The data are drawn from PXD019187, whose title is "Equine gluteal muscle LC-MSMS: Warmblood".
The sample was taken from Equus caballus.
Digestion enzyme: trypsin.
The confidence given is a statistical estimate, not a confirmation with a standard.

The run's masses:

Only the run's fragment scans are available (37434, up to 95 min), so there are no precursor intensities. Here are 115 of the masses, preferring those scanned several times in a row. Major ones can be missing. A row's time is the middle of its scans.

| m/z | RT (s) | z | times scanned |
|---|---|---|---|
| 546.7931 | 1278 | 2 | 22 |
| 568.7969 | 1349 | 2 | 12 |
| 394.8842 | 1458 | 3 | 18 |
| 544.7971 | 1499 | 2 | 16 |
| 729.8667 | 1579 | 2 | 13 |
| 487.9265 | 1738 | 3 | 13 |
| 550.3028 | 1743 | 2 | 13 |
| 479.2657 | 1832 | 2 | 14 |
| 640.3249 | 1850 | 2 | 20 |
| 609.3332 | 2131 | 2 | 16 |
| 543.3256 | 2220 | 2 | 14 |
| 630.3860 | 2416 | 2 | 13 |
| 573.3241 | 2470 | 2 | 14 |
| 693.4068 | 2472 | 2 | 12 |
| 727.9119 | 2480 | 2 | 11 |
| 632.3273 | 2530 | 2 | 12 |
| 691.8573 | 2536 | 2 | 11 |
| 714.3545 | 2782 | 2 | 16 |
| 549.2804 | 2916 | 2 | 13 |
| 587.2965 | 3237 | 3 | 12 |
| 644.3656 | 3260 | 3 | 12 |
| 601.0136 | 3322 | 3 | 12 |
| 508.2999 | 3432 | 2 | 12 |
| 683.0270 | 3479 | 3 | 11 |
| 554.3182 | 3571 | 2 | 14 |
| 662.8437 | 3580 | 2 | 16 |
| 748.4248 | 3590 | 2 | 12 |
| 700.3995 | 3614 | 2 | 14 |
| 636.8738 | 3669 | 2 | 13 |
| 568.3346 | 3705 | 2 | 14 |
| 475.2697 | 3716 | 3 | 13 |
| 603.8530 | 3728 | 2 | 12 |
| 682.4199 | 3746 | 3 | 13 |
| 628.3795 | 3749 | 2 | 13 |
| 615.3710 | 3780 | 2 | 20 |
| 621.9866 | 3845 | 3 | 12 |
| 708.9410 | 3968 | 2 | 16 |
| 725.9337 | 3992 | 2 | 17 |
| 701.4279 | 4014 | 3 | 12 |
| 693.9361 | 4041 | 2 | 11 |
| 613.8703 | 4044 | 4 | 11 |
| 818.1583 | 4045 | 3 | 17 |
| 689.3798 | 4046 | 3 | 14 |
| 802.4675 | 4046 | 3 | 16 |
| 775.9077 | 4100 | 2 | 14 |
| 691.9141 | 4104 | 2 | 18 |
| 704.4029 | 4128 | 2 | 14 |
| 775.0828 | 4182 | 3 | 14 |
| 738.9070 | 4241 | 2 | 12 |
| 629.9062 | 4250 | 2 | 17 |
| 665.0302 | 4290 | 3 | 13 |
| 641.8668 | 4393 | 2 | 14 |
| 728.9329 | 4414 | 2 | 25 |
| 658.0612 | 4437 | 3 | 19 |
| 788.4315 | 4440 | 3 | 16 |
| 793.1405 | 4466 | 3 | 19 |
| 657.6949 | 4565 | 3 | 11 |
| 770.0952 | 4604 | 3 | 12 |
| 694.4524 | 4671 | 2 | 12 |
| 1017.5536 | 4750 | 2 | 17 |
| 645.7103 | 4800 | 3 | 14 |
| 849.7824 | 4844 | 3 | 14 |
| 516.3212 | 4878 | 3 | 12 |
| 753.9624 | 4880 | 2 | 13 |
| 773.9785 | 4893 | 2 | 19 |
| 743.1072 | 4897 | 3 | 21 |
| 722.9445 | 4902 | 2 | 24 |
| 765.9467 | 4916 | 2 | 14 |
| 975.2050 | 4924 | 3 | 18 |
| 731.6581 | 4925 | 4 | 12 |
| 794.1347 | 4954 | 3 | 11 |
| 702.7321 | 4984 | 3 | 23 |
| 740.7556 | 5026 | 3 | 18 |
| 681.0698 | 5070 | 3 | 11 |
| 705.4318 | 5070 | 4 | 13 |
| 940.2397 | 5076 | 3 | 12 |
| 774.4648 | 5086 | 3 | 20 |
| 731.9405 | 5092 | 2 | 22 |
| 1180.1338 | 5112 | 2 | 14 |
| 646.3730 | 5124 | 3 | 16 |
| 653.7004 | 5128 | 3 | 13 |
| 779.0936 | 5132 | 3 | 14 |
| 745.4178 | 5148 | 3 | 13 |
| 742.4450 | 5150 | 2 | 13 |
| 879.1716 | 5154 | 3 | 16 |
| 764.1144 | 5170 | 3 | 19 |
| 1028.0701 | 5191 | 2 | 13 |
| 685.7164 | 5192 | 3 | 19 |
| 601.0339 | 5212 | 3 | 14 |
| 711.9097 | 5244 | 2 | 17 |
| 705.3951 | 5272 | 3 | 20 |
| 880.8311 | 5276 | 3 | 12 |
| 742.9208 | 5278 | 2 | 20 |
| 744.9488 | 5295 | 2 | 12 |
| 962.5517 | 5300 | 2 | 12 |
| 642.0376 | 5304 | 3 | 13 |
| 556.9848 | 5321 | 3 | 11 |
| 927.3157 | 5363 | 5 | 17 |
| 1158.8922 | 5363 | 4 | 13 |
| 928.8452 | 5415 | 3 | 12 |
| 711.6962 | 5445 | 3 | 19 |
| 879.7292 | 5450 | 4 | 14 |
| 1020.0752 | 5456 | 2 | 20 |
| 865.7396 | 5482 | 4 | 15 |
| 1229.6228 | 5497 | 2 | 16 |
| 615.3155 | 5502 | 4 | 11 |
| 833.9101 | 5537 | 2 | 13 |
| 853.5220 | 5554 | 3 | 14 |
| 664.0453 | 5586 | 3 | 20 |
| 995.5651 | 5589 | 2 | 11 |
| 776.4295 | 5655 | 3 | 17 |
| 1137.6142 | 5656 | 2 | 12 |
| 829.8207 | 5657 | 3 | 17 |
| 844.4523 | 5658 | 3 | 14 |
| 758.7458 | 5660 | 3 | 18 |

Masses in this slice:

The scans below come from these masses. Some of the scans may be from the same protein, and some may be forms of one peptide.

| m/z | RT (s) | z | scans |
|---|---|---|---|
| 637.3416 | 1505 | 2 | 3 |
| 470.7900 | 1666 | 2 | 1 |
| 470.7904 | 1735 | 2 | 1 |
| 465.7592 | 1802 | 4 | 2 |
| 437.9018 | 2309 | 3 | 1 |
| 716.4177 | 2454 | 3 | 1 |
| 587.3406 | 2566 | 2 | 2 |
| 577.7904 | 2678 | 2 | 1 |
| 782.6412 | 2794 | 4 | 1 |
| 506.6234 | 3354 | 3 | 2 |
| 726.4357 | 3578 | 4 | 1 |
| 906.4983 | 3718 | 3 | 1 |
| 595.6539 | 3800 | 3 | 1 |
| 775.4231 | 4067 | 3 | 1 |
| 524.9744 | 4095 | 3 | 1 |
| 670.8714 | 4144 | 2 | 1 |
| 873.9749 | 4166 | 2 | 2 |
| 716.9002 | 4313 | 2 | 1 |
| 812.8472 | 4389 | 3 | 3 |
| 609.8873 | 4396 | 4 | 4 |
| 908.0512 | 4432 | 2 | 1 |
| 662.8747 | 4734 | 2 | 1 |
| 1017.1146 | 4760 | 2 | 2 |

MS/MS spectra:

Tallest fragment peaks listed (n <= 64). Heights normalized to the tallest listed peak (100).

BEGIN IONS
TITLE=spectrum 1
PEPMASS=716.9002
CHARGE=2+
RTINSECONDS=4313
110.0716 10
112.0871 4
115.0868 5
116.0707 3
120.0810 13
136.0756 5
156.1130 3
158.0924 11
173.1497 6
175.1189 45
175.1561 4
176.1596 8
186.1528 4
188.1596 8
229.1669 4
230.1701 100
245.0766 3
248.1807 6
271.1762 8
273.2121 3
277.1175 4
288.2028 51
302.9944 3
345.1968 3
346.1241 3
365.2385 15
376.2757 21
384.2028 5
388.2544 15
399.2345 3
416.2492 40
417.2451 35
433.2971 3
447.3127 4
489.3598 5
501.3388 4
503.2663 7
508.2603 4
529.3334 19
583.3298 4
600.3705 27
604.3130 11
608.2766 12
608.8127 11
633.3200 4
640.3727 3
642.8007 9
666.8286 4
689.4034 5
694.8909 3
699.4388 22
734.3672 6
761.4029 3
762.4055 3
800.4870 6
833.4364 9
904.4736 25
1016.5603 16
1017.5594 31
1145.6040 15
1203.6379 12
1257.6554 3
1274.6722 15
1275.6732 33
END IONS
What it could be:
#1 (+229.16)-WIAVTTDEIR (very high)
Protein: Titin (TTN, A0A5F5PKC5)
Peak identities:
mz,ion
175.1189,y(1)
288.2028,y(2)
417.2451,y(3)
633.3200,y(5)
734.3672,y(6)
833.4364,y(7)
904.4736,y(8)
1017.5594,y(9)
416.2492,b(1)
529.3334,b(2)
600.3705,b(3)
699.4388,b(4)
800.4870,b(5)
1016.5603,b(7)
1145.6040,b(8)
158.0924,y(1)-17
271.1762,y(2)-17
399.2345,y(3)-18
388.2544,a(1)
501.3388,a(2)
245.0766,int. DE
346.1241,int. TDE
112.0871,Imm-R-17
230.1701,cleaved tag

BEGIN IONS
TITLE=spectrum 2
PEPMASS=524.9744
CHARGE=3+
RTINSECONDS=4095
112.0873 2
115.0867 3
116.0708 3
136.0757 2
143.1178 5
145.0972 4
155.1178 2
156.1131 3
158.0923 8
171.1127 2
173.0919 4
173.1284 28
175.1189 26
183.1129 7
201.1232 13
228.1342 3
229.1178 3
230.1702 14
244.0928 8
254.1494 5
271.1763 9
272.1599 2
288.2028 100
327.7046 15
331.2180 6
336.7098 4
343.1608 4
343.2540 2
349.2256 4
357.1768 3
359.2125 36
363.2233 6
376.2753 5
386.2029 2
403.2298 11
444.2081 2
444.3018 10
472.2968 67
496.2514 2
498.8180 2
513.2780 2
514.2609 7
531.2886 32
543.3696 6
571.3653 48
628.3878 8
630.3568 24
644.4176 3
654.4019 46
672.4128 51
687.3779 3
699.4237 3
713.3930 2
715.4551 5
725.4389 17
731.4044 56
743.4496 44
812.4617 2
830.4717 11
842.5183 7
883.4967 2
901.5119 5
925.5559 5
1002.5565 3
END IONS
What it could be:
#1 (+229.16)-EIVTAVTVQDLR (very high)
Protein: Titin (TTN, A0A5F5PKC5)
Peak identities:
mz,ion
175.1189,y(1)
288.2028,y(2)
403.2298,y(3)
531.2886,y(4)
630.3568,y(5)
731.4044,y(6)
830.4717,y(7)
901.5119,y(8)
1002.5565,y(9)
359.2125,b(1)
472.2968,b(2)
571.3653,b(3)
672.4128,b(4)
743.4496,b(5)
842.5183,b(6)
158.0923,y(1)-17
271.1763,y(2)-17
386.2029,y(3)-17
513.2780,y(4)-18
514.2609,y(4)-17
713.3930,y(6)-18
812.4617,y(7)-18
883.4967,y(8)-18
654.4019,b(4)-18
725.4389,b(5)-18
925.5559,b(7)-18
331.2180,a(1)
444.3018,a(2)
543.3696,a(3)
644.4176,a(4)
715.4551,a(5)
143.1178,int. AV-28
145.0972,int. TA-28
171.1127,int. AV
173.0919,int. TA
173.1284,int. VT-28
183.1129,int. VT-18
201.1232,int. VT
228.1342,int. VQ
229.1178,int. DL
244.0928,int. QD
254.1494,int. VTA-18
272.1599,int. VTA
343.1608,int. VQD
357.1768,int. QDL
444.2081,int. TVQD
112.0873,Imm-R-17
230.1702,cleaved tag

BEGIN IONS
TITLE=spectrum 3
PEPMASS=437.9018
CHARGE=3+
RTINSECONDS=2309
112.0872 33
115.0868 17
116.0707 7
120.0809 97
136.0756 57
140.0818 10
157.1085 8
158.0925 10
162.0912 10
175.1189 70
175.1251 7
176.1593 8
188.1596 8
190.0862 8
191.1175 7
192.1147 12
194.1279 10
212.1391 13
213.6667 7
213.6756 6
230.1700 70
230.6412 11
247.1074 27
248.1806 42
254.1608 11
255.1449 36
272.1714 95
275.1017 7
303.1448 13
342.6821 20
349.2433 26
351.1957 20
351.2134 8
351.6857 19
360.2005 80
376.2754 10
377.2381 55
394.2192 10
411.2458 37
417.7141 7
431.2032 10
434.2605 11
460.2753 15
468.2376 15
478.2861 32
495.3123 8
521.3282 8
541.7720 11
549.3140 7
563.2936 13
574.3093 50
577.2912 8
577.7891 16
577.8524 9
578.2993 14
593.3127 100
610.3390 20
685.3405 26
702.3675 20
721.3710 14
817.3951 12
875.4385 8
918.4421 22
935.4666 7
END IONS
What it could be:
#1 (+229.16)-FTDQYRPR (very high)
Protein: Titin (TTN, A0A5F5PKC5)
Peak identities:
mz,ion
175.1189,y(1)
272.1714,y(2)
360.2005,y(5)^2+
417.7141,y(6)^2+
935.4666,y(7)
468.2376,y(7)^2+
377.2381,b(1)
478.2861,b(2)
593.3127,b(3)
721.3710,b(4)
157.1085,y(1)-18
158.0925,y(1)-17
254.1608,y(2)-18
255.1449,y(2)-17
411.2458,y(3)-17
574.3093,y(4)-17
702.3675,y(5)-17
351.6857,y(5)-17^2+
817.3951,y(6)-17
918.4421,y(7)-17
460.2753,b(2)-18
349.2433,a(1)
112.0872,Imm-R-17
120.0809,Imm-F
136.0756,Imm-Y
230.1700,cleaved tag

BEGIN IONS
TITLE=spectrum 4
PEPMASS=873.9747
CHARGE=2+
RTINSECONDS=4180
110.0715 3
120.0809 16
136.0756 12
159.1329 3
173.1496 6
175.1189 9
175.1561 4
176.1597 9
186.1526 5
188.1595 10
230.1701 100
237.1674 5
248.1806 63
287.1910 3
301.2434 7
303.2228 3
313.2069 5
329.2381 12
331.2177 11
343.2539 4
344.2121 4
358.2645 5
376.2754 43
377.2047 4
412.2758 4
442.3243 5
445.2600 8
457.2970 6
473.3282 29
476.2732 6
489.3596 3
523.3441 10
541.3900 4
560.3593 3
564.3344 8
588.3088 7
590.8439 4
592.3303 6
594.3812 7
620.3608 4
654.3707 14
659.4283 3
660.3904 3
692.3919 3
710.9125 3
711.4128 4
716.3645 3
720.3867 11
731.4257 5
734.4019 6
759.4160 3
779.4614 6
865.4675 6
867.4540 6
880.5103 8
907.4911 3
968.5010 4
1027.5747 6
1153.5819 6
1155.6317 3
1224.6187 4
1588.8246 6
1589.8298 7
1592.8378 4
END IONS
What it could be:
#1 (+229.16)-TNFQFTGQAFK(+229.16) (very high)
Protein: Titin (TTN, A0A5F5PKC5)
Peak identities:
mz,ion
376.2754,y(1)
523.3441,y(2)
594.3812,y(3)
779.4614,y(5)
880.5103,y(6)
1027.5747,y(7)
1155.6317,y(8)
331.2177,b(1)
445.2600,b(2)
592.3303,b(3)
720.3867,b(4)
867.4540,b(5)
968.5010,b(6)
1153.5819,b(8)
1224.6187,b(9)
358.2645,y(1)-18
303.2228,a(1)
564.3344,a(3)
692.3919,a(4)
865.4675,precursor-17^2+
120.0809,Imm-F
230.1701,cleaved tag

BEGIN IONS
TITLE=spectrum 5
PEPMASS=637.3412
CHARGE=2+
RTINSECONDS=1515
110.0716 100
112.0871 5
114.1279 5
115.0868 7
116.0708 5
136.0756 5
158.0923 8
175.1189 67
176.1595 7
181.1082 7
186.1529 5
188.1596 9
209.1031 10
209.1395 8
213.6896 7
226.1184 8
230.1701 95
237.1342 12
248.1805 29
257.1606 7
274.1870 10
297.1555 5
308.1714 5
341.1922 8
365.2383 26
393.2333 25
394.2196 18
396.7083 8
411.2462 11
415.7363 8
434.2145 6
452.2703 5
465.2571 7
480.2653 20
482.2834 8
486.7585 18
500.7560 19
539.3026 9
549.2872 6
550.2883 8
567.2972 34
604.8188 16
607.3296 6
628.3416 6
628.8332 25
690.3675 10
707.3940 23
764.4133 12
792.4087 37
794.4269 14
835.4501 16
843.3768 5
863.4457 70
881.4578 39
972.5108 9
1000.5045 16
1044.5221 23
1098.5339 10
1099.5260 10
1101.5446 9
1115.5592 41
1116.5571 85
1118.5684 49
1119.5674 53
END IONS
What it could be:
#1 (+229.16)-YSSPQAHVR (very high)
Protein: Titin (TTN, A0A5F5PKC5)
Peak identities:
mz,ion
175.1189,y(1)
274.1870,y(2)
411.2462,y(3)
482.2834,y(4)
707.3940,y(6)
794.4269,y(7)
881.4578,y(8)
393.2333,b(1)
480.2653,b(2)
567.2972,b(3)
792.4087,b(5)
863.4457,b(6)
1000.5045,b(7)
500.7560,b(7)^2+
550.2883,b(8)^2+
158.0923,y(1)-17
257.1606,y(2)-17
394.2196,y(3)-17
465.2571,y(4)-17
690.3675,y(6)-17
549.2872,b(3)-18
365.2383,a(1)
452.2703,a(2)
539.3026,a(3)
764.4133,a(5)
835.4501,a(6)
972.5108,a(7)
628.3416,precursor-18^2+
628.8332,precursor-17^2+
181.1082,int. AH-28
209.1031,int. AH
209.1395,int. HV-28
226.1184,int. PQ
237.1342,int. HV
297.1555,int. PQA
308.1714,int. AHV
434.2145,int. PQAH
110.0716,Imm-H
112.0871,Imm-R-17
136.0756,Imm-Y
230.1701,cleaved tag

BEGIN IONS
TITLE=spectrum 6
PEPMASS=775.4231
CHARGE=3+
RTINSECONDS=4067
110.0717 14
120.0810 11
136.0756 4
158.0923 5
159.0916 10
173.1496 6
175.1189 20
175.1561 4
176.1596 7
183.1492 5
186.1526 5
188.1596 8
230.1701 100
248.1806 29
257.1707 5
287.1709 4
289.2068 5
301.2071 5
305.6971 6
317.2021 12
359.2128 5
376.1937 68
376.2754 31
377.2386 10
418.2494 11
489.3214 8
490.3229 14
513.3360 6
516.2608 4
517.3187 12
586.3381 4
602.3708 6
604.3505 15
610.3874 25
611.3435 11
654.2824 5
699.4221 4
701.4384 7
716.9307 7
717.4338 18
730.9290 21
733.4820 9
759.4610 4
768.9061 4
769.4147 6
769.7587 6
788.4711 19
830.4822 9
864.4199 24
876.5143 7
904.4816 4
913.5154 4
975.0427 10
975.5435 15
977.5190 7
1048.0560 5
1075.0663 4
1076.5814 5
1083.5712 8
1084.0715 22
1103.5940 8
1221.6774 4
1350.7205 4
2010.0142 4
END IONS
What it could be:
#1 (+229.16)-STVSLAWEK(+229.16)PLYDGGSR (very high)
Protein: Titin (TTN, A0A5F5PKC5)
Peak identities:
mz,ion
175.1189,y(1)
376.1937,y(4)
654.2824,y(6)
864.4199,y(8)
1221.6774,y(9)
611.3435,y(9)^2+
1350.7205,y(10)
768.9061,y(11)^2+
904.4816,y(14)^2+
317.2021,b(1)
418.2494,b(2)
517.3187,b(3)
604.3505,b(4)
717.4338,b(5)
788.4711,b(6)
1103.5940,b(8)
730.9290,b(9)^2+
975.0427,b(13)^2+
158.0923,y(1)-17
586.3381,b(4)-18
699.4221,b(5)-18
289.2068,a(1)
489.3214,a(3)
136.0756,Imm-Y
159.0916,Imm-W
230.1701,cleaved tag
769.4147,y(11)^2+ iso1
975.5435,b(13)^2+ iso1

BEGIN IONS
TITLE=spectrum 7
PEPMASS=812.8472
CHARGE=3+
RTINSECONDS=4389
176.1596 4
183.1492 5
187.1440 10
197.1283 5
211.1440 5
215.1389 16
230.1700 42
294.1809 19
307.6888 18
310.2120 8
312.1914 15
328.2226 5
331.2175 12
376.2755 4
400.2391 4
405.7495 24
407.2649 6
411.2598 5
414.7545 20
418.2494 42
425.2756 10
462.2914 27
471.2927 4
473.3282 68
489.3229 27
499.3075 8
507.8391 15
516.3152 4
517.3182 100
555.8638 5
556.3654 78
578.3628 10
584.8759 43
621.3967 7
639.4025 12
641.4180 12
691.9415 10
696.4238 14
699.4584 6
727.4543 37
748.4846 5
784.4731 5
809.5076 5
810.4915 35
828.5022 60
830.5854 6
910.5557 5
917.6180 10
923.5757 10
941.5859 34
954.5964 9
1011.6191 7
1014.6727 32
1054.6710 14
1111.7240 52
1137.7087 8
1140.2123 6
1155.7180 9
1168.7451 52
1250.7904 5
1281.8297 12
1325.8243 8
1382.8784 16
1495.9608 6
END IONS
What it could be:
#1 (+229.16)-TSVPITIITLGPPSK(+229.16)PK(+229.16) (very high)
Protein: Titin (TTN, A0A5F5PKC5)
Peak identities:
mz,ion
376.2755,y(1)
473.3282,y(2)
830.5854,y(3)
917.6180,y(4)
1014.6727,y(5)
507.8391,y(5)^2+
1111.7240,y(6)
556.3654,y(6)^2+
1168.7451,y(7)
584.8759,y(7)^2+
1281.8297,y(8)
641.4180,y(8)^2+
1382.8784,y(9)
691.9415,y(9)^2+
1495.9608,y(10)
748.4846,y(10)^2+
331.2175,b(1)
418.2494,b(2)
517.3182,b(3)
727.4543,b(5)
828.5022,b(6)
941.5859,b(7)
1054.6710,b(8)
1155.7180,b(9)
1325.8243,b(11)
400.2391,b(2)-18
499.3075,b(3)-18
810.4915,b(6)-18
923.5757,b(7)-18
1137.7087,b(9)-18
1250.7904,b(10)-18
489.3229,a(3)
699.4584,a(5)
183.1492,int. PI-28
187.1440,int. IT-28
197.1283,int. VP
211.1440,int. PI
215.1389,int. IT
294.1809,int. PIT-18
310.2120,int. VPI
312.1914,int. PIT
328.2226,int. ITI
411.2598,int. VPIT
425.2756,int. PITI
639.4025,int. PPSK(+229.16)
230.1700,cleaved tag

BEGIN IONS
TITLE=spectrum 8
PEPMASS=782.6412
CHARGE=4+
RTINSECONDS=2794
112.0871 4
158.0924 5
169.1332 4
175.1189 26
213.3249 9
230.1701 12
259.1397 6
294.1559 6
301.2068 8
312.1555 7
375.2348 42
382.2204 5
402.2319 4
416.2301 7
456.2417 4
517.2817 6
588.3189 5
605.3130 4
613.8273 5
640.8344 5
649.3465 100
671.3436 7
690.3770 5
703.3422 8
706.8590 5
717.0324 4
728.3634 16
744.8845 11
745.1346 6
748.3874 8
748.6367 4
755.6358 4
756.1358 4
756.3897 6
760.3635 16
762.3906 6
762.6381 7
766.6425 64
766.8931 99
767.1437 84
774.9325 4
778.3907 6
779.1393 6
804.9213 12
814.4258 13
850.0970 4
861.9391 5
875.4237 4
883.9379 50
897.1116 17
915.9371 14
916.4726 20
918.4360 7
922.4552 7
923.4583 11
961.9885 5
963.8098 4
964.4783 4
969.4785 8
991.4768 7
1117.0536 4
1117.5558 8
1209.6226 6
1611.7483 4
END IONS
What it could be:
#1 (+229.16)-ASEASRPMM(+15.99)AQNPVDAPGRPEVTDVTR (low)
#2 (+229.16)-ASEASRPM(+15.99)MAQNPVDAPGRPEVTDVTR (low)
The peaks do not settle the modification site.
Protein: Titin (TTN, A0A5F5PKC5)
Peak identities, taking the likeliest candidate:
mz,ion
175.1189,y(1)
375.2348,y(3)
690.3770,y(6)
916.4726,y(8)
613.8273,y(11)^2+
649.3465,y(12)^2+
706.8590,y(13)^2+
756.3897,y(14)^2+
804.9213,y(15)^2+
861.9391,y(16)^2+
301.2068,b(1)
517.2817,b(3)
588.3189,b(4)
416.2301,b(6)^2+
703.3422,b(11)^2+
760.3635,b(12)^2+
915.9371,b(15)^2+
918.4360,b(24)^3+
158.0924,y(1)-17
259.1397,y(2)-17
1209.6226,y(11)-17
605.3130,y(11)-17^2+
640.8344,y(12)-17^2+
814.4258,b(6)-17
456.2417,b(7)-17^2+
991.4768,b(17)-17^2+
766.6425,precursor-64^4+
778.3907,precursor-17^4+
312.1555,int. PVD
382.2204,int. APGR
112.0871,Imm-R-17
230.1701,cleaved tag
766.8931,precursor-64^4+ iso1
767.1437,precursor-64^4+ iso2

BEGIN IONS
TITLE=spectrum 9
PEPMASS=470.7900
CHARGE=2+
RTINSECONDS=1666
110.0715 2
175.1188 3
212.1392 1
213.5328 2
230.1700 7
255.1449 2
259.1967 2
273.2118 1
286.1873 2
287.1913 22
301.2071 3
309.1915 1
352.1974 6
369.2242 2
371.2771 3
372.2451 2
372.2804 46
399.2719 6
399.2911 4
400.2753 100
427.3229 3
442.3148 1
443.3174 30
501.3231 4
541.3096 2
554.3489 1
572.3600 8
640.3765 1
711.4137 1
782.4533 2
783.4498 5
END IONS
What it could be:
#1 (+229.16)-AVTAPPR (very high)
Protein: Titin (TTN, A0A5F5PKC5)
Peak identities:
mz,ion
175.1188,y(1)
369.2242,y(3)
541.3096,y(5)
640.3765,y(6)
301.2071,b(1)
400.2753,b(2)
501.3231,b(3)
572.3600,b(4)
255.1449,y(2)-17
352.1974,y(3)-17
554.3489,b(4)-18
273.2118,a(1)
372.2804,a(2)
230.1700,cleaved tag

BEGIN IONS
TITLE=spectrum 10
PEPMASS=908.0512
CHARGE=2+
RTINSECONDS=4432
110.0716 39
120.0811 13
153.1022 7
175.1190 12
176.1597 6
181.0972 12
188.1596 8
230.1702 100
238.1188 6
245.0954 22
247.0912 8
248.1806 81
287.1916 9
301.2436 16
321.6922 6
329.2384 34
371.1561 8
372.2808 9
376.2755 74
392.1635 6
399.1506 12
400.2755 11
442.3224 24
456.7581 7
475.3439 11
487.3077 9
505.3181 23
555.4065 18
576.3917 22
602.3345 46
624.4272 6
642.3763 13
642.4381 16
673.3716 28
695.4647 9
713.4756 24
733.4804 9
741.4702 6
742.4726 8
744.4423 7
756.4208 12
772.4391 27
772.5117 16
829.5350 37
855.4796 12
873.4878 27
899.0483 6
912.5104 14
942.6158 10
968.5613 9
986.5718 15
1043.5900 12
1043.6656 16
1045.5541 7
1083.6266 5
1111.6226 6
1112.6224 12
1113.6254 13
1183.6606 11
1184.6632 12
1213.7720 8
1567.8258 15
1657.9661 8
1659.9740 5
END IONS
What it could be:
#1 (+229.16)-GLSDAVTIGPVTVK(+229.16) (very high)
Protein: Titin (TTN, A0A5F5PKC5)
Peak identities:
mz,ion
376.2755,y(1)
475.3439,y(2)
576.3917,y(3)
772.5117,y(5)
829.5350,y(6)
942.6158,y(7)
1043.6656,y(8)
1213.7720,y(10)
287.1916,b(1)
400.2755,b(2)
487.3077,b(3)
602.3345,b(4)
673.3716,b(5)
772.4391,b(6)
873.4878,b(7)
986.5718,b(8)
1043.5900,b(9)
855.4796,b(7)-18
968.5613,b(8)-18
372.2808,a(2)
744.4423,a(6)
899.0483,precursor-18^2+
230.1702,cleaved tag

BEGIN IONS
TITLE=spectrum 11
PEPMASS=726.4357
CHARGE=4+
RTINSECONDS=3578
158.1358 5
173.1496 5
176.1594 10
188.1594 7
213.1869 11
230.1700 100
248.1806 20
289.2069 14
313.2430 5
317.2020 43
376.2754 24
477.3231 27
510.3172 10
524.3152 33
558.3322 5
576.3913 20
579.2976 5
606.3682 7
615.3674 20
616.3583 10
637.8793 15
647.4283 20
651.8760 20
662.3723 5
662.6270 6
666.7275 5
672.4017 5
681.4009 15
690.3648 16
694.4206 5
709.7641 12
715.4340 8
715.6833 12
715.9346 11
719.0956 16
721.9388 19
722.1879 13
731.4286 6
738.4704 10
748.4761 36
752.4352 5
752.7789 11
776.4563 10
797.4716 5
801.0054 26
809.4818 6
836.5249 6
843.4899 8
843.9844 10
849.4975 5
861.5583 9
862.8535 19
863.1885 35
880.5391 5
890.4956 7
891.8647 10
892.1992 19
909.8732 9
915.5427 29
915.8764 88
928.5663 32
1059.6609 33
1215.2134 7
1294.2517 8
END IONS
What it could be:
#1 (+229.16)-SPFEK(+229.16)PSAPSK(+229.16)PTITAVTK(+229.16) (very high)
Protein: Titin (TTN, A0A5F5PKC5)
Peak identities:
mz,ion
376.2754,y(1)
477.3231,y(2)
576.3913,y(3)
647.4283,y(4)
748.4761,y(5)
861.5583,y(6)
1059.6609,y(8)
801.0054,y(11)^2+
836.5249,y(12)^2+
928.5663,y(14)^2+
738.4704,y(15)^3+
862.8535,y(18)^3+
317.2020,b(1)
690.3648,b(4)
524.3152,b(5)^2+
616.3583,b(7)^2+
651.8760,b(8)^2+
615.3674,b(11)^3+
681.4009,b(13)^3+
719.0956,b(14)^3+
752.7789,b(15)^3+
776.4563,b(16)^3+
809.4818,b(17)^3+
289.2069,a(1)
662.3723,a(4)
721.9388,precursor-18^4+
722.1879,precursor-17^4+
731.4286,int. PFEK(+229.16)
797.4716,int. PSAPSK(+229.16)
230.1700,cleaved tag
863.1885,y(18)^3+ iso1

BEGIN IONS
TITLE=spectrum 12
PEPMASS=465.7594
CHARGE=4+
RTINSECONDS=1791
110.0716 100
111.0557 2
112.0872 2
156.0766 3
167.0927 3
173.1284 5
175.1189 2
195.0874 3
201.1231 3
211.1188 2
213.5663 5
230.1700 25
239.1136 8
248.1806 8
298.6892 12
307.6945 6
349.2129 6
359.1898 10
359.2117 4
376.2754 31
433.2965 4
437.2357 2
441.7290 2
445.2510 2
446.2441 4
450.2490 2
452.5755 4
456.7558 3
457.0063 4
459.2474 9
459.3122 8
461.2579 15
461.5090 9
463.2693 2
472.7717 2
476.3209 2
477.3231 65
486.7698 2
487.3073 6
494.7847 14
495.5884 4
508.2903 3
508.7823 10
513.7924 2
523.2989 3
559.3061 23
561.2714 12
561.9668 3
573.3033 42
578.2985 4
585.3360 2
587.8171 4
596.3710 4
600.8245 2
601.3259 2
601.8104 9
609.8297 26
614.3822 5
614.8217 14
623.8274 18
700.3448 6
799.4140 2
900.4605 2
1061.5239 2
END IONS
What it could be:
#1 (+229.16)-ESDRVTVETHTK(+229.16) (very high)
Protein: Titin (TTN, A0A5F5PKC5)
Peak identities:
mz,ion
376.2754,y(1)
477.3231,y(2)
614.3822,y(3)
307.6945,y(3)^2+
359.2117,b(1)
446.2441,b(2)
561.2714,b(3)
359.1898,b(4)^2+
459.2474,b(6)^2+
508.7823,b(7)^2+
573.3033,b(8)^2+
623.8274,b(9)^2+
495.5884,b(11)^3+
459.3122,y(2)-18
596.3710,y(3)-18
298.6892,y(3)-18^2+
349.2129,y(4)-18^2+
463.2693,y(6)-18^2+
513.7924,y(7)-18^2+
700.3448,b(4)-17
799.4140,b(5)-17
900.4605,b(6)-17
614.8217,b(9)-18^2+
461.2579,precursor-18^4+
461.5090,precursor-17^4+
173.1284,int. VT-28
201.1231,int. VT
211.1188,int. TH-28
239.1136,int. TH
110.0716,Imm-H
112.0872,Imm-R-17
230.1700,cleaved tag

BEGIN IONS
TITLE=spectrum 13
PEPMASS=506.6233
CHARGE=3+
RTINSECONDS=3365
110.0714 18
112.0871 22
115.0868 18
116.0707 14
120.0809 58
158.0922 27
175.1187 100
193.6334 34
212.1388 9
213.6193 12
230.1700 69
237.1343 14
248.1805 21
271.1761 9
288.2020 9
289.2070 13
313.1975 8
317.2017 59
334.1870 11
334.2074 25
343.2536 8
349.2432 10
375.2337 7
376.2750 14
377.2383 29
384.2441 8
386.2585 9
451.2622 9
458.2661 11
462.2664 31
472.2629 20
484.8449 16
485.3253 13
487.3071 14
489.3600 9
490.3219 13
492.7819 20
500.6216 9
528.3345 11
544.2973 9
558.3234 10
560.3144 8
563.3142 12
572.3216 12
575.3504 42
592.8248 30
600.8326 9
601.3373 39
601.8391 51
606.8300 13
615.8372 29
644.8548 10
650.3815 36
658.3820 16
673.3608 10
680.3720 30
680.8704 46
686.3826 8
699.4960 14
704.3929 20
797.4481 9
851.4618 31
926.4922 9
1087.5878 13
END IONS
What it could be:
#1 (+229.16)-SPPRFELSSLR (very high)
Protein: Titin (TTN, A0A5F5PKC5)
Peak identities:
mz,ion
175.1187,y(1)
288.2020,y(2)
375.2337,y(3)
462.2664,y(4)
575.3504,y(5)
704.3929,y(6)
851.4618,y(7)
601.3373,y(10)^2+
317.2017,b(1)
334.2074,b(4)^2+
472.2629,b(6)^2+
572.3216,b(8)^2+
615.8372,b(9)^2+
158.0922,y(1)-17
271.1761,y(2)-17
558.3234,y(5)-17
686.3826,y(6)-18
1087.5878,y(9)-17
544.2973,y(9)-17^2+
592.8248,y(10)-17^2+
650.3815,b(4)-17
797.4481,b(5)-17
926.4922,b(6)-17
563.3142,b(8)-18^2+
606.8300,b(9)-18^2+
289.2070,a(1)
386.2585,a(2)
500.6216,precursor-18^3+
112.0871,Imm-R-17
120.0809,Imm-F
230.1700,cleaved tag
601.8391,y(10)^2+ iso1

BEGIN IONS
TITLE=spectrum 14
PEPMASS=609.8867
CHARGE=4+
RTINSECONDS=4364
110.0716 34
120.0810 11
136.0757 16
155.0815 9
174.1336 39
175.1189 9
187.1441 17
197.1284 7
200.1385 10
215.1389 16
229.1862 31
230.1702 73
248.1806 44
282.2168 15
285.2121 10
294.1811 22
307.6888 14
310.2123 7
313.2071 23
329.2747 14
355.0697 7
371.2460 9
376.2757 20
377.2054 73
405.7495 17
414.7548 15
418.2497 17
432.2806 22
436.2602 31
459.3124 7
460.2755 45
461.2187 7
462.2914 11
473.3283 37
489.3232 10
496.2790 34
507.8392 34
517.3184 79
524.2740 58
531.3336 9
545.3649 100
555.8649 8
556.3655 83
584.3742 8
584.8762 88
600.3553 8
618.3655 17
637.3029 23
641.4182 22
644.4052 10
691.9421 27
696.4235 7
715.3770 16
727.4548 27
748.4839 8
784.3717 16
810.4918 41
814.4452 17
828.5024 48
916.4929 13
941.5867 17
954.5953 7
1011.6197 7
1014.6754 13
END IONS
The same neutral mass as scan 7, in a different charge state and at about the same time. The peaks in common include that scan's y(2), y(5), y(5)^2+, y(6)^2+, y(7)^2+, y(8)^2+, y(9)^2+ and y(10)^2+.
What it could be:
#1 (+229.16)-TSVPITIITLGPPSK(+229.16)PK(+229.16) (very high)
Protein: Titin (TTN, A0A5F5PKC5)
Peak identities:
mz,ion
376.2757,y(1)
473.3283,y(2)
459.3124,y(4)^2+
1014.6754,y(5)
507.8392,y(5)^2+
556.3655,y(6)^2+
371.2460,y(6)^3+
584.8762,y(7)^2+
641.4182,y(8)^2+
691.9421,y(9)^2+
748.4839,y(10)^2+
418.2497,b(2)
517.3184,b(3)
727.4548,b(5)
828.5024,b(6)
941.5867,b(7)
810.4918,b(6)-18
489.3232,a(3)
310.2123,int. VPI
230.1702,cleaved tag

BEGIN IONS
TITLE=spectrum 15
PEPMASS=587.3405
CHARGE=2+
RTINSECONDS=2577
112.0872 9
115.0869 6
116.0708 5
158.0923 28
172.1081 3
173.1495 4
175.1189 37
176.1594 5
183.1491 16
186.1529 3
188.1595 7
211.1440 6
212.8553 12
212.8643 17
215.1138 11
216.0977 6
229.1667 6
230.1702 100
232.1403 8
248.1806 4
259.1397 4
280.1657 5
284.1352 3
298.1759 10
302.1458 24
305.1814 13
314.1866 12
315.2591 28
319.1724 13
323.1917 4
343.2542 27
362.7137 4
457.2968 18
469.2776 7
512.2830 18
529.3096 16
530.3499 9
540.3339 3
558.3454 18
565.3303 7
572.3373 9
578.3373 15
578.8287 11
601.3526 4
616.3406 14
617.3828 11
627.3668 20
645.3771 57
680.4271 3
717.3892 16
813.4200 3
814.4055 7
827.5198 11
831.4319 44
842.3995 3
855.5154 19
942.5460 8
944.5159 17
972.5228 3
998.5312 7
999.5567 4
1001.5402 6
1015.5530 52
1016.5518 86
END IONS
What it could be:
#1 (+229.16)-INTSPISGR (very high)
Protein: Titin (TTN, A0A5F5PKC5)
Peak identities:
mz,ion
175.1189,y(1)
232.1403,y(2)
319.1724,y(3)
529.3096,y(5)
616.3406,y(6)
717.3892,y(7)
831.4319,y(8)
343.2542,b(1)
457.2968,b(2)
558.3454,b(3)
645.3771,b(4)
855.5154,b(6)
942.5460,b(7)
158.0923,y(1)-17
215.1138,y(2)-17
302.1458,y(3)-17
512.2830,y(5)-17
813.4200,y(8)-18
814.4055,y(8)-17
540.3339,b(3)-18
627.3668,b(4)-18
315.2591,a(1)
530.3499,a(3)
617.3828,a(4)
827.5198,a(6)
578.3373,precursor-18^2+
578.8287,precursor-17^2+
183.1491,int. PI-28
211.1440,int. PI
216.0977,int. NT
280.1657,int. SPI-18
298.1759,int. SPI
112.0872,Imm-R-17
230.1702,cleaved tag

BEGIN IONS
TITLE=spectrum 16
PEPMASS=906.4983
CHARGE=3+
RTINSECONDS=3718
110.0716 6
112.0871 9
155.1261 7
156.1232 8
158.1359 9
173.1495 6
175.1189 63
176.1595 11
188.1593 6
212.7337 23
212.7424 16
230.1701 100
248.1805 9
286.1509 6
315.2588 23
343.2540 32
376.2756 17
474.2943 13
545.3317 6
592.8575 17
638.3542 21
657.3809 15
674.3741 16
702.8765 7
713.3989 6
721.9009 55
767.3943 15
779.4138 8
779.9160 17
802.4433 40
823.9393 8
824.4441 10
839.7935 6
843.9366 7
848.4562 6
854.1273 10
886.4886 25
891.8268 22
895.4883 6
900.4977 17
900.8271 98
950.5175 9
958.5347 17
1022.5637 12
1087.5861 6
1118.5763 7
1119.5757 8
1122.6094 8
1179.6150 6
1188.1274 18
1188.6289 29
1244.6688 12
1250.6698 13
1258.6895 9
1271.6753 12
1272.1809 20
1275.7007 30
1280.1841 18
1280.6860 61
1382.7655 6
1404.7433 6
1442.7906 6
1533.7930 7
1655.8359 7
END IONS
What it could be:
#1 (+229.16)-IMAEK(+229.16)EDEELLRPVTTTQR (very high)
Protein: Titin (TTN, A0A5F5PKC5)
Peak identities:
mz,ion
175.1189,y(1)
802.4433,y(7)
958.5347,y(8)
592.8575,y(10)^2+
657.3809,y(11)^2+
1442.7906,y(12)
721.9009,y(12)^2+
779.4138,y(13)^2+
843.9366,y(14)^2+
1022.5637,y(15)^2+
1122.6094,y(17)^2+
1188.1274,y(18)^2+
343.2540,b(1)
474.2943,b(2)
545.3317,b(3)
674.3741,b(4)
1275.7007,b(7)
638.3542,b(7)^2+
1404.7433,b(8)
702.8765,b(8)^2+
1533.7930,b(9)
767.3943,b(9)^2+
823.9393,b(10)^2+
1272.1809,b(18)^2+
286.1509,y(2)-17
1179.6150,y(18)-17^2+
315.2588,a(1)
900.4977,precursor-18^3+
900.8271,precursor-17^3+
112.0871,Imm-R-17
230.1701,cleaved tag
824.4441,b(10)^2+ iso1
1188.6289,y(18)^2+ iso1

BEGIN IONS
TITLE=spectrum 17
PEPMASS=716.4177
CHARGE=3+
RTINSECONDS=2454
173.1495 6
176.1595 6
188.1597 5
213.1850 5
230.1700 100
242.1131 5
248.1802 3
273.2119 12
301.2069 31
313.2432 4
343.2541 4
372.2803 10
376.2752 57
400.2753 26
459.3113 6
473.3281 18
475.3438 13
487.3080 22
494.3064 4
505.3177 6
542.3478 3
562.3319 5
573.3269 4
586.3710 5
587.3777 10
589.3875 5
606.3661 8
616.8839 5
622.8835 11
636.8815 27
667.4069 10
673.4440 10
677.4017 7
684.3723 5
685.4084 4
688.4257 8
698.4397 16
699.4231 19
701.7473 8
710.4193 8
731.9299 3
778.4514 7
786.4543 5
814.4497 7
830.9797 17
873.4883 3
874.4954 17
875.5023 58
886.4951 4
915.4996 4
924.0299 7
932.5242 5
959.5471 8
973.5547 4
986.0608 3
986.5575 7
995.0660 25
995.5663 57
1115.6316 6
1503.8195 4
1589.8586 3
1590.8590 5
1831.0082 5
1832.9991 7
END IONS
What it could be:
#1 (+229.16)-AVSPTETK(+229.16)PTATEK(+229.16) (very high)
Protein: Titin (TTN, A0A5F5PKC5)
Peak identities:
mz,ion
376.2752,y(1)
505.3177,y(2)
606.3661,y(3)
677.4017,y(4)
778.4514,y(5)
875.5023,y(6)
616.8839,y(7)^2+
667.4069,y(8)^2+
731.9299,y(9)^2+
830.9797,y(11)^2+
874.4954,y(12)^2+
924.0299,y(13)^2+
301.2069,b(1)
400.2753,b(2)
487.3080,b(3)
685.4084,b(5)
814.4497,b(6)
915.4996,b(7)
636.8815,b(8)^2+
886.4951,b(13)^2+
273.2119,a(1)
372.2803,a(2)
459.3113,a(3)
786.4543,a(6)
710.4193,precursor-18^3+
230.1700,cleaved tag

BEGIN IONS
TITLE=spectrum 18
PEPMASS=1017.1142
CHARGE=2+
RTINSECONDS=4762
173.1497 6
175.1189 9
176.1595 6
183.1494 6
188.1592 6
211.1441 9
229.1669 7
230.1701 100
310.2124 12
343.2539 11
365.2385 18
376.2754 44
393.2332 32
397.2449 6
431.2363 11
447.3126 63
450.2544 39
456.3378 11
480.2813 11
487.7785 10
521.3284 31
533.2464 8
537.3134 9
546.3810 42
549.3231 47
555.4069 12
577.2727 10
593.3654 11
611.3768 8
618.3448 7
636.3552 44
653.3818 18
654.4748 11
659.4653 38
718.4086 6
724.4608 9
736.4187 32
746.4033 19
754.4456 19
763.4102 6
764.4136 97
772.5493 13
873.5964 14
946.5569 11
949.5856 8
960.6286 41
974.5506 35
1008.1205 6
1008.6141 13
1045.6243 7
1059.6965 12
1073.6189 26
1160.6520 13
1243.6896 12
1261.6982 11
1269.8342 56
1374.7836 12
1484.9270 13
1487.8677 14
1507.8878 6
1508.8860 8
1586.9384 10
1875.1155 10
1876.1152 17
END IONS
What it could be:
#1 (+229.16)-YGVSQPLVSTIIVAK(+229.16) (very high)
Protein: Titin (TTN, A0A5F5PKC5)
Peak identities:
mz,ion
376.2754,y(1)
447.3126,y(2)
546.3810,y(3)
659.4653,y(4)
772.5493,y(5)
873.5964,y(6)
960.6286,y(7)
1059.6965,y(8)
1269.8342,y(10)
1484.9270,y(12)
393.2332,b(1)
450.2544,b(2)
549.3231,b(3)
636.3552,b(4)
764.4136,b(5)
974.5506,b(7)
1073.6189,b(8)
1160.6520,b(9)
1261.6982,b(10)
1374.7836,b(11)
1487.8677,b(12)
1586.9384,b(13)
618.3448,b(4)-18
746.4033,b(5)-18
1243.6896,b(10)-18
365.2385,a(1)
521.3284,a(3)
736.4187,a(5)
946.5569,a(7)
1045.6243,a(8)
1008.1205,precursor-18^2+
1008.6141,precursor-17^2+
183.1494,int. PL-28
211.1441,int. PL
310.2124,int. PLV
397.2449,int. PLVS
611.3768,int. PLVSTI
230.1701,cleaved tag

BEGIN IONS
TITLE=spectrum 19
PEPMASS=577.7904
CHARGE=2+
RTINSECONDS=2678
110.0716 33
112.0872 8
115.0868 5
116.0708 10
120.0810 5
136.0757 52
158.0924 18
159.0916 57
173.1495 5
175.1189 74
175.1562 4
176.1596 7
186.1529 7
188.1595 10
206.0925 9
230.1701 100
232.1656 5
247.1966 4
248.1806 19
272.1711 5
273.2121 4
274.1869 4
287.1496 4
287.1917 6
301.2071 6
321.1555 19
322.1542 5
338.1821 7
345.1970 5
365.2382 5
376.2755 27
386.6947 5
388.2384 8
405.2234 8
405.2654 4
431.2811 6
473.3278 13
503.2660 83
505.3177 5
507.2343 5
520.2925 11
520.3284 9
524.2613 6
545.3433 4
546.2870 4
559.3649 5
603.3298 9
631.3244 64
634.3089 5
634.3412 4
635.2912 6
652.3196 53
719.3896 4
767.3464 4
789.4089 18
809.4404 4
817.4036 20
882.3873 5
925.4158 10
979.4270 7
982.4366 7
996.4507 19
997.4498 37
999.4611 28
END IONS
What it could be:
#1 (+229.16)-GTDQWYR (very high)
Protein: Titin (TTN, A0A5F5PKC5)
Peak identities:
mz,ion
175.1189,y(1)
338.1821,y(2)
524.2613,y(3)
652.3196,y(4)
767.3464,y(5)
287.1917,b(1)
388.2384,b(2)
503.2660,b(3)
631.3244,b(4)
817.4036,b(5)
158.0924,y(1)-17
321.1555,y(2)-17
507.2343,y(3)-17
634.3089,y(4)-18
635.2912,y(4)-17
603.3298,a(4)
789.4089,a(5)
112.0872,Imm-R-17
136.0757,Imm-Y
159.0916,Imm-W
230.1701,cleaved tag
322.1542,y(2)-17 iso1

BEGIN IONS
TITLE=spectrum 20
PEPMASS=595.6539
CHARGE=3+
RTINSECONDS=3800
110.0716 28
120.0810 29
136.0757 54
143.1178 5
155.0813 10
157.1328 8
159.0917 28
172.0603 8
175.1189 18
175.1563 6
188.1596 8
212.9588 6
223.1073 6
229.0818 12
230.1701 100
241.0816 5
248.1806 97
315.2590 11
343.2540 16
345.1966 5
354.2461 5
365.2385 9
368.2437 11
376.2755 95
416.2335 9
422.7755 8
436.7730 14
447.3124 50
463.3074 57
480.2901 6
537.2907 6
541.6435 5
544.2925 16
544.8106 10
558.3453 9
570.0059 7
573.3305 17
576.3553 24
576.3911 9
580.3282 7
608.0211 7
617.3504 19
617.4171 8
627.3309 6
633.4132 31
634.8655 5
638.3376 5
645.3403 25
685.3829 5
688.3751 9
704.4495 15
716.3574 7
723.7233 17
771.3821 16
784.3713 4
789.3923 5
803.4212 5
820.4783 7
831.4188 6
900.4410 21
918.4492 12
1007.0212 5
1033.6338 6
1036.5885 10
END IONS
What it could be:
#1 (+229.16)-GEQTWSYAGISK(+229.16) (very high)
Protein: Titin (TTN, A0A5F5PKC5)
Peak identities:
mz,ion
376.2755,y(1)
463.3074,y(2)
576.3911,y(3)
633.4132,y(4)
704.4495,y(5)
416.2335,b(2)
544.2925,b(3)
645.3403,b(4)
831.4188,b(5)
918.4492,b(6)
627.3309,b(4)-18
900.4410,b(6)-18
617.3504,a(4)
803.4212,a(5)
136.0757,Imm-Y
159.0917,Imm-W
230.1701,cleaved tag

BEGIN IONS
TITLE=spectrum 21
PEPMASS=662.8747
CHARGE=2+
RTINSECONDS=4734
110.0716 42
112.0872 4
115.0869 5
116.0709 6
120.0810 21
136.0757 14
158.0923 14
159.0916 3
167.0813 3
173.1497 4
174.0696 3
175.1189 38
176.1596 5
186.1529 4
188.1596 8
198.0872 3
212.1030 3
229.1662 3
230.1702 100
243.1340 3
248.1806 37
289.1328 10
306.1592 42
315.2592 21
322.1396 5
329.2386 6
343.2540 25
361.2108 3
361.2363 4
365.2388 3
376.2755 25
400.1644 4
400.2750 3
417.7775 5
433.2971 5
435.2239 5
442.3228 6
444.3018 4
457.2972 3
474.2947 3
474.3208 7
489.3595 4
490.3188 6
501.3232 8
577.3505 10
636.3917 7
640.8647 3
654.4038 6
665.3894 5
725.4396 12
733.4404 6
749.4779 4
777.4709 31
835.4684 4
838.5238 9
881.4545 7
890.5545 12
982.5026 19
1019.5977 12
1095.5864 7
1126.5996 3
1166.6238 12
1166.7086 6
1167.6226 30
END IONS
What it could be:
#1 (+229.16)-ITGYLLEMR (very high)
Protein: Titin (TTN, A0A5F5PKC5)
Peak identities:
mz,ion
175.1189,y(1)
306.1592,y(2)
881.4545,y(7)
982.5026,y(8)
343.2540,b(1)
444.3018,b(2)
501.3232,b(3)
777.4709,b(5)
890.5545,b(6)
1019.5977,b(7)
158.0923,y(1)-17
289.1328,y(2)-17
315.2592,a(1)
749.4779,a(5)
322.1396,int. TGY
435.2239,int. TGYL
112.0872,Imm-R-17
136.0757,Imm-Y
230.1702,cleaved tag
Probably mixed in: (+229.16)-VLPDAIVQSVGVSGGK(+229.16), 3+, precursor 662.06. Ions: y(1) 376.2755, y(2) 433.2971, b(2) 442.3228, y(3) 490.3188, y(4) 577.3505, b(4) 654.4038, b(5) 725.4396, y(6) 733.4404, b(6) 838.5238

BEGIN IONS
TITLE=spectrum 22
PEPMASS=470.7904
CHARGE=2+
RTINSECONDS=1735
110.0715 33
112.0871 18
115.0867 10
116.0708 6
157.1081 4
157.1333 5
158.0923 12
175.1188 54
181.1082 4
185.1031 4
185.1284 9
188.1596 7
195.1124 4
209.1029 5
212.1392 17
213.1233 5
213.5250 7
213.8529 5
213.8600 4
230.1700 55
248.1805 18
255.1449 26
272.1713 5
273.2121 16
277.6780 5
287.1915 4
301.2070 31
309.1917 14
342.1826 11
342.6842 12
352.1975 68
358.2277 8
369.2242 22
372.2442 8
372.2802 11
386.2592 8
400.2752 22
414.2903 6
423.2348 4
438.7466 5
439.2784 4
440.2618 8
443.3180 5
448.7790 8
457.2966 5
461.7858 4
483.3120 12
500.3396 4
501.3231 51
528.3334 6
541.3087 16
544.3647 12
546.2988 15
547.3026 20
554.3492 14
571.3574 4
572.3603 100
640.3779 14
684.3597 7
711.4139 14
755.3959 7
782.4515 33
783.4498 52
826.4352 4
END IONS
Same precursor as scan 9. Recurring here: that scan's b(1), b(2), b(3), b(4), y(1), y(3), y(5) and y(6).
What it could be:
#1 (+229.16)-AVTAPPR (very high)
Protein: Titin (TTN, A0A5F5PKC5)
Peak identities:
mz,ion
175.1188,y(1)
272.1713,y(2)
369.2242,y(3)
440.2618,y(4)
541.3087,y(5)
640.3779,y(6)
301.2070,b(1)
400.2752,b(2)
501.3231,b(3)
572.3603,b(4)
157.1081,y(1)-18
158.0923,y(1)-17
255.1449,y(2)-17
352.1975,y(3)-17
423.2348,y(4)-17
483.3120,b(3)-18
554.3492,b(4)-18
273.2121,a(1)
372.2802,a(2)
544.3647,a(4)
461.7858,precursor-18^2+
195.1124,int. PP
112.0871,Imm-R-17
230.1700,cleaved tag

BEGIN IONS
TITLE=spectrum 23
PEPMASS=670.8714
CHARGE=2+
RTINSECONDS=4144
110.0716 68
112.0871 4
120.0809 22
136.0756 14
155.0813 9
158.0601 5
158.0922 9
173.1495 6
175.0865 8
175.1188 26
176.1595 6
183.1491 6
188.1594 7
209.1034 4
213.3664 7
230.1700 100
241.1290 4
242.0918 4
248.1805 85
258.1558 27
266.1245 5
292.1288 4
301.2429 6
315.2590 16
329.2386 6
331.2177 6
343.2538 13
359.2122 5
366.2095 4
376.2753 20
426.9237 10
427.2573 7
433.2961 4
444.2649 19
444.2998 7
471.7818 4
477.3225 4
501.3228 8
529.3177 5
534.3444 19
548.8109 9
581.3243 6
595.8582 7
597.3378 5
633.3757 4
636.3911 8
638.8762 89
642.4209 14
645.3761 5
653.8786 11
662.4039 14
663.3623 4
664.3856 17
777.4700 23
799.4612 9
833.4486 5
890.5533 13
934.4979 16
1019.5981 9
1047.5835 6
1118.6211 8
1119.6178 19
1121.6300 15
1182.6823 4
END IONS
Against scan 21, this peptide measures about 15.99 Da heavier. The peaks in common include that scan's b(1), b(2), b(3), b(5), b(6), b(7) and y(1).
What it could be:
#1 (+229.16)-ITGYLLEM(+15.99)R (very high)
Protein: Titin (TTN, A0A5F5PKC5)
Peak identities:
mz,ion
175.1188,y(1)
343.2538,b(1)
444.2998,b(2)
501.3228,b(3)
664.3856,b(4)
777.4700,b(5)
890.5533,b(6)
1019.5981,b(7)
158.0922,y(1)-17
258.1558,y(2)-64
833.4486,y(7)-64
934.4979,y(8)-64
315.2590,a(1)
636.3911,a(4)
638.8762,precursor-64^2+
112.0871,Imm-R-17
136.0756,Imm-Y
230.1700,cleaved tag

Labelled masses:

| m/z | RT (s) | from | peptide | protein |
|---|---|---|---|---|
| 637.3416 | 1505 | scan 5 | (+229.16)-YSSPQAHVR | TTN |
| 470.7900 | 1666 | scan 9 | (+229.16)-AVTAPPR | TTN |
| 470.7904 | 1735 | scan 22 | (+229.16)-AVTAPPR | TTN |
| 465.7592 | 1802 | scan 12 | (+229.16)-ESDRVTVETHTK(+229.16) | TTN |
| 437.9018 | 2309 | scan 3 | (+229.16)-FTDQYRPR | TTN |
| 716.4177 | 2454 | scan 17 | (+229.16)-AVSPTETK(+229.16)PTATEK(+229.16) | TTN |
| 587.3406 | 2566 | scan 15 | (+229.16)-INTSPISGR | TTN |
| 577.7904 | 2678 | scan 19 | (+229.16)-GTDQWYR | TTN |
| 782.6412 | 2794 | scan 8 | (+229.16)-ASEASRPMM(+15.99)AQNPVDAPGRPEVTDVTR (site uncertain) | TTN |
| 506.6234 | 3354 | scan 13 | (+229.16)-SPPRFELSSLR | TTN |
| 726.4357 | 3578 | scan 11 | (+229.16)-SPFEK(+229.16)PSAPSK(+229.16)PTITAVTK(+229.16) | TTN |
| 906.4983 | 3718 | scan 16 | (+229.16)-IMAEK(+229.16)EDEELLRPVTTTQR | TTN |
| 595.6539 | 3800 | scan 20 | (+229.16)-GEQTWSYAGISK(+229.16) | TTN |
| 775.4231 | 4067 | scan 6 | (+229.16)-STVSLAWEK(+229.16)PLYDGGSR | TTN |
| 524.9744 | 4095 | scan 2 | (+229.16)-EIVTAVTVQDLR | TTN |
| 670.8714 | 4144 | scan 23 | (+229.16)-ITGYLLEM(+15.99)R | TTN |
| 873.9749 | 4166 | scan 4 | (+229.16)-TNFQFTGQAFK(+229.16) | TTN |
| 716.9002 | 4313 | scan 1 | (+229.16)-WIAVTTDEIR | TTN |
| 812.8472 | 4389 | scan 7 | (+229.16)-TSVPITIITLGPPSK(+229.16)PK(+229.16) | TTN |
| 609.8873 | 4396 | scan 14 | (+229.16)-TSVPITIITLGPPSK(+229.16)PK(+229.16) | TTN |
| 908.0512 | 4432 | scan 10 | (+229.16)-GLSDAVTIGPVTVK(+229.16) | TTN |
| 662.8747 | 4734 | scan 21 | (+229.16)-ITGYLLEMR | TTN |
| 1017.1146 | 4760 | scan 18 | (+229.16)-YGVSQPLVSTIIVAK(+229.16) | TTN |

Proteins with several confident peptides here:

- Scans 1, 2, 3, 4, 5, 6, 7, 8, 9, 10, 11, 12, 13, 14, 15, 16, 17, 18, 19, 20, 21, 22 and 23: 20 peptides of Titin (TTN, A0A5F5PKC5). These scans cover residues 28395-28406, 28432-28445, 28535-28551, 28627-28641, 28696-28704, 29467-29475, 29816-29842, 30274-30280, 30539-30555, 30612-30623, 30671-30682, 31710-31728, 31761-31770, 32933-32940, 33021-33040, 33086-33104, 33553-33559, 33591-33604 and 33698-33708 of its 34359 residues.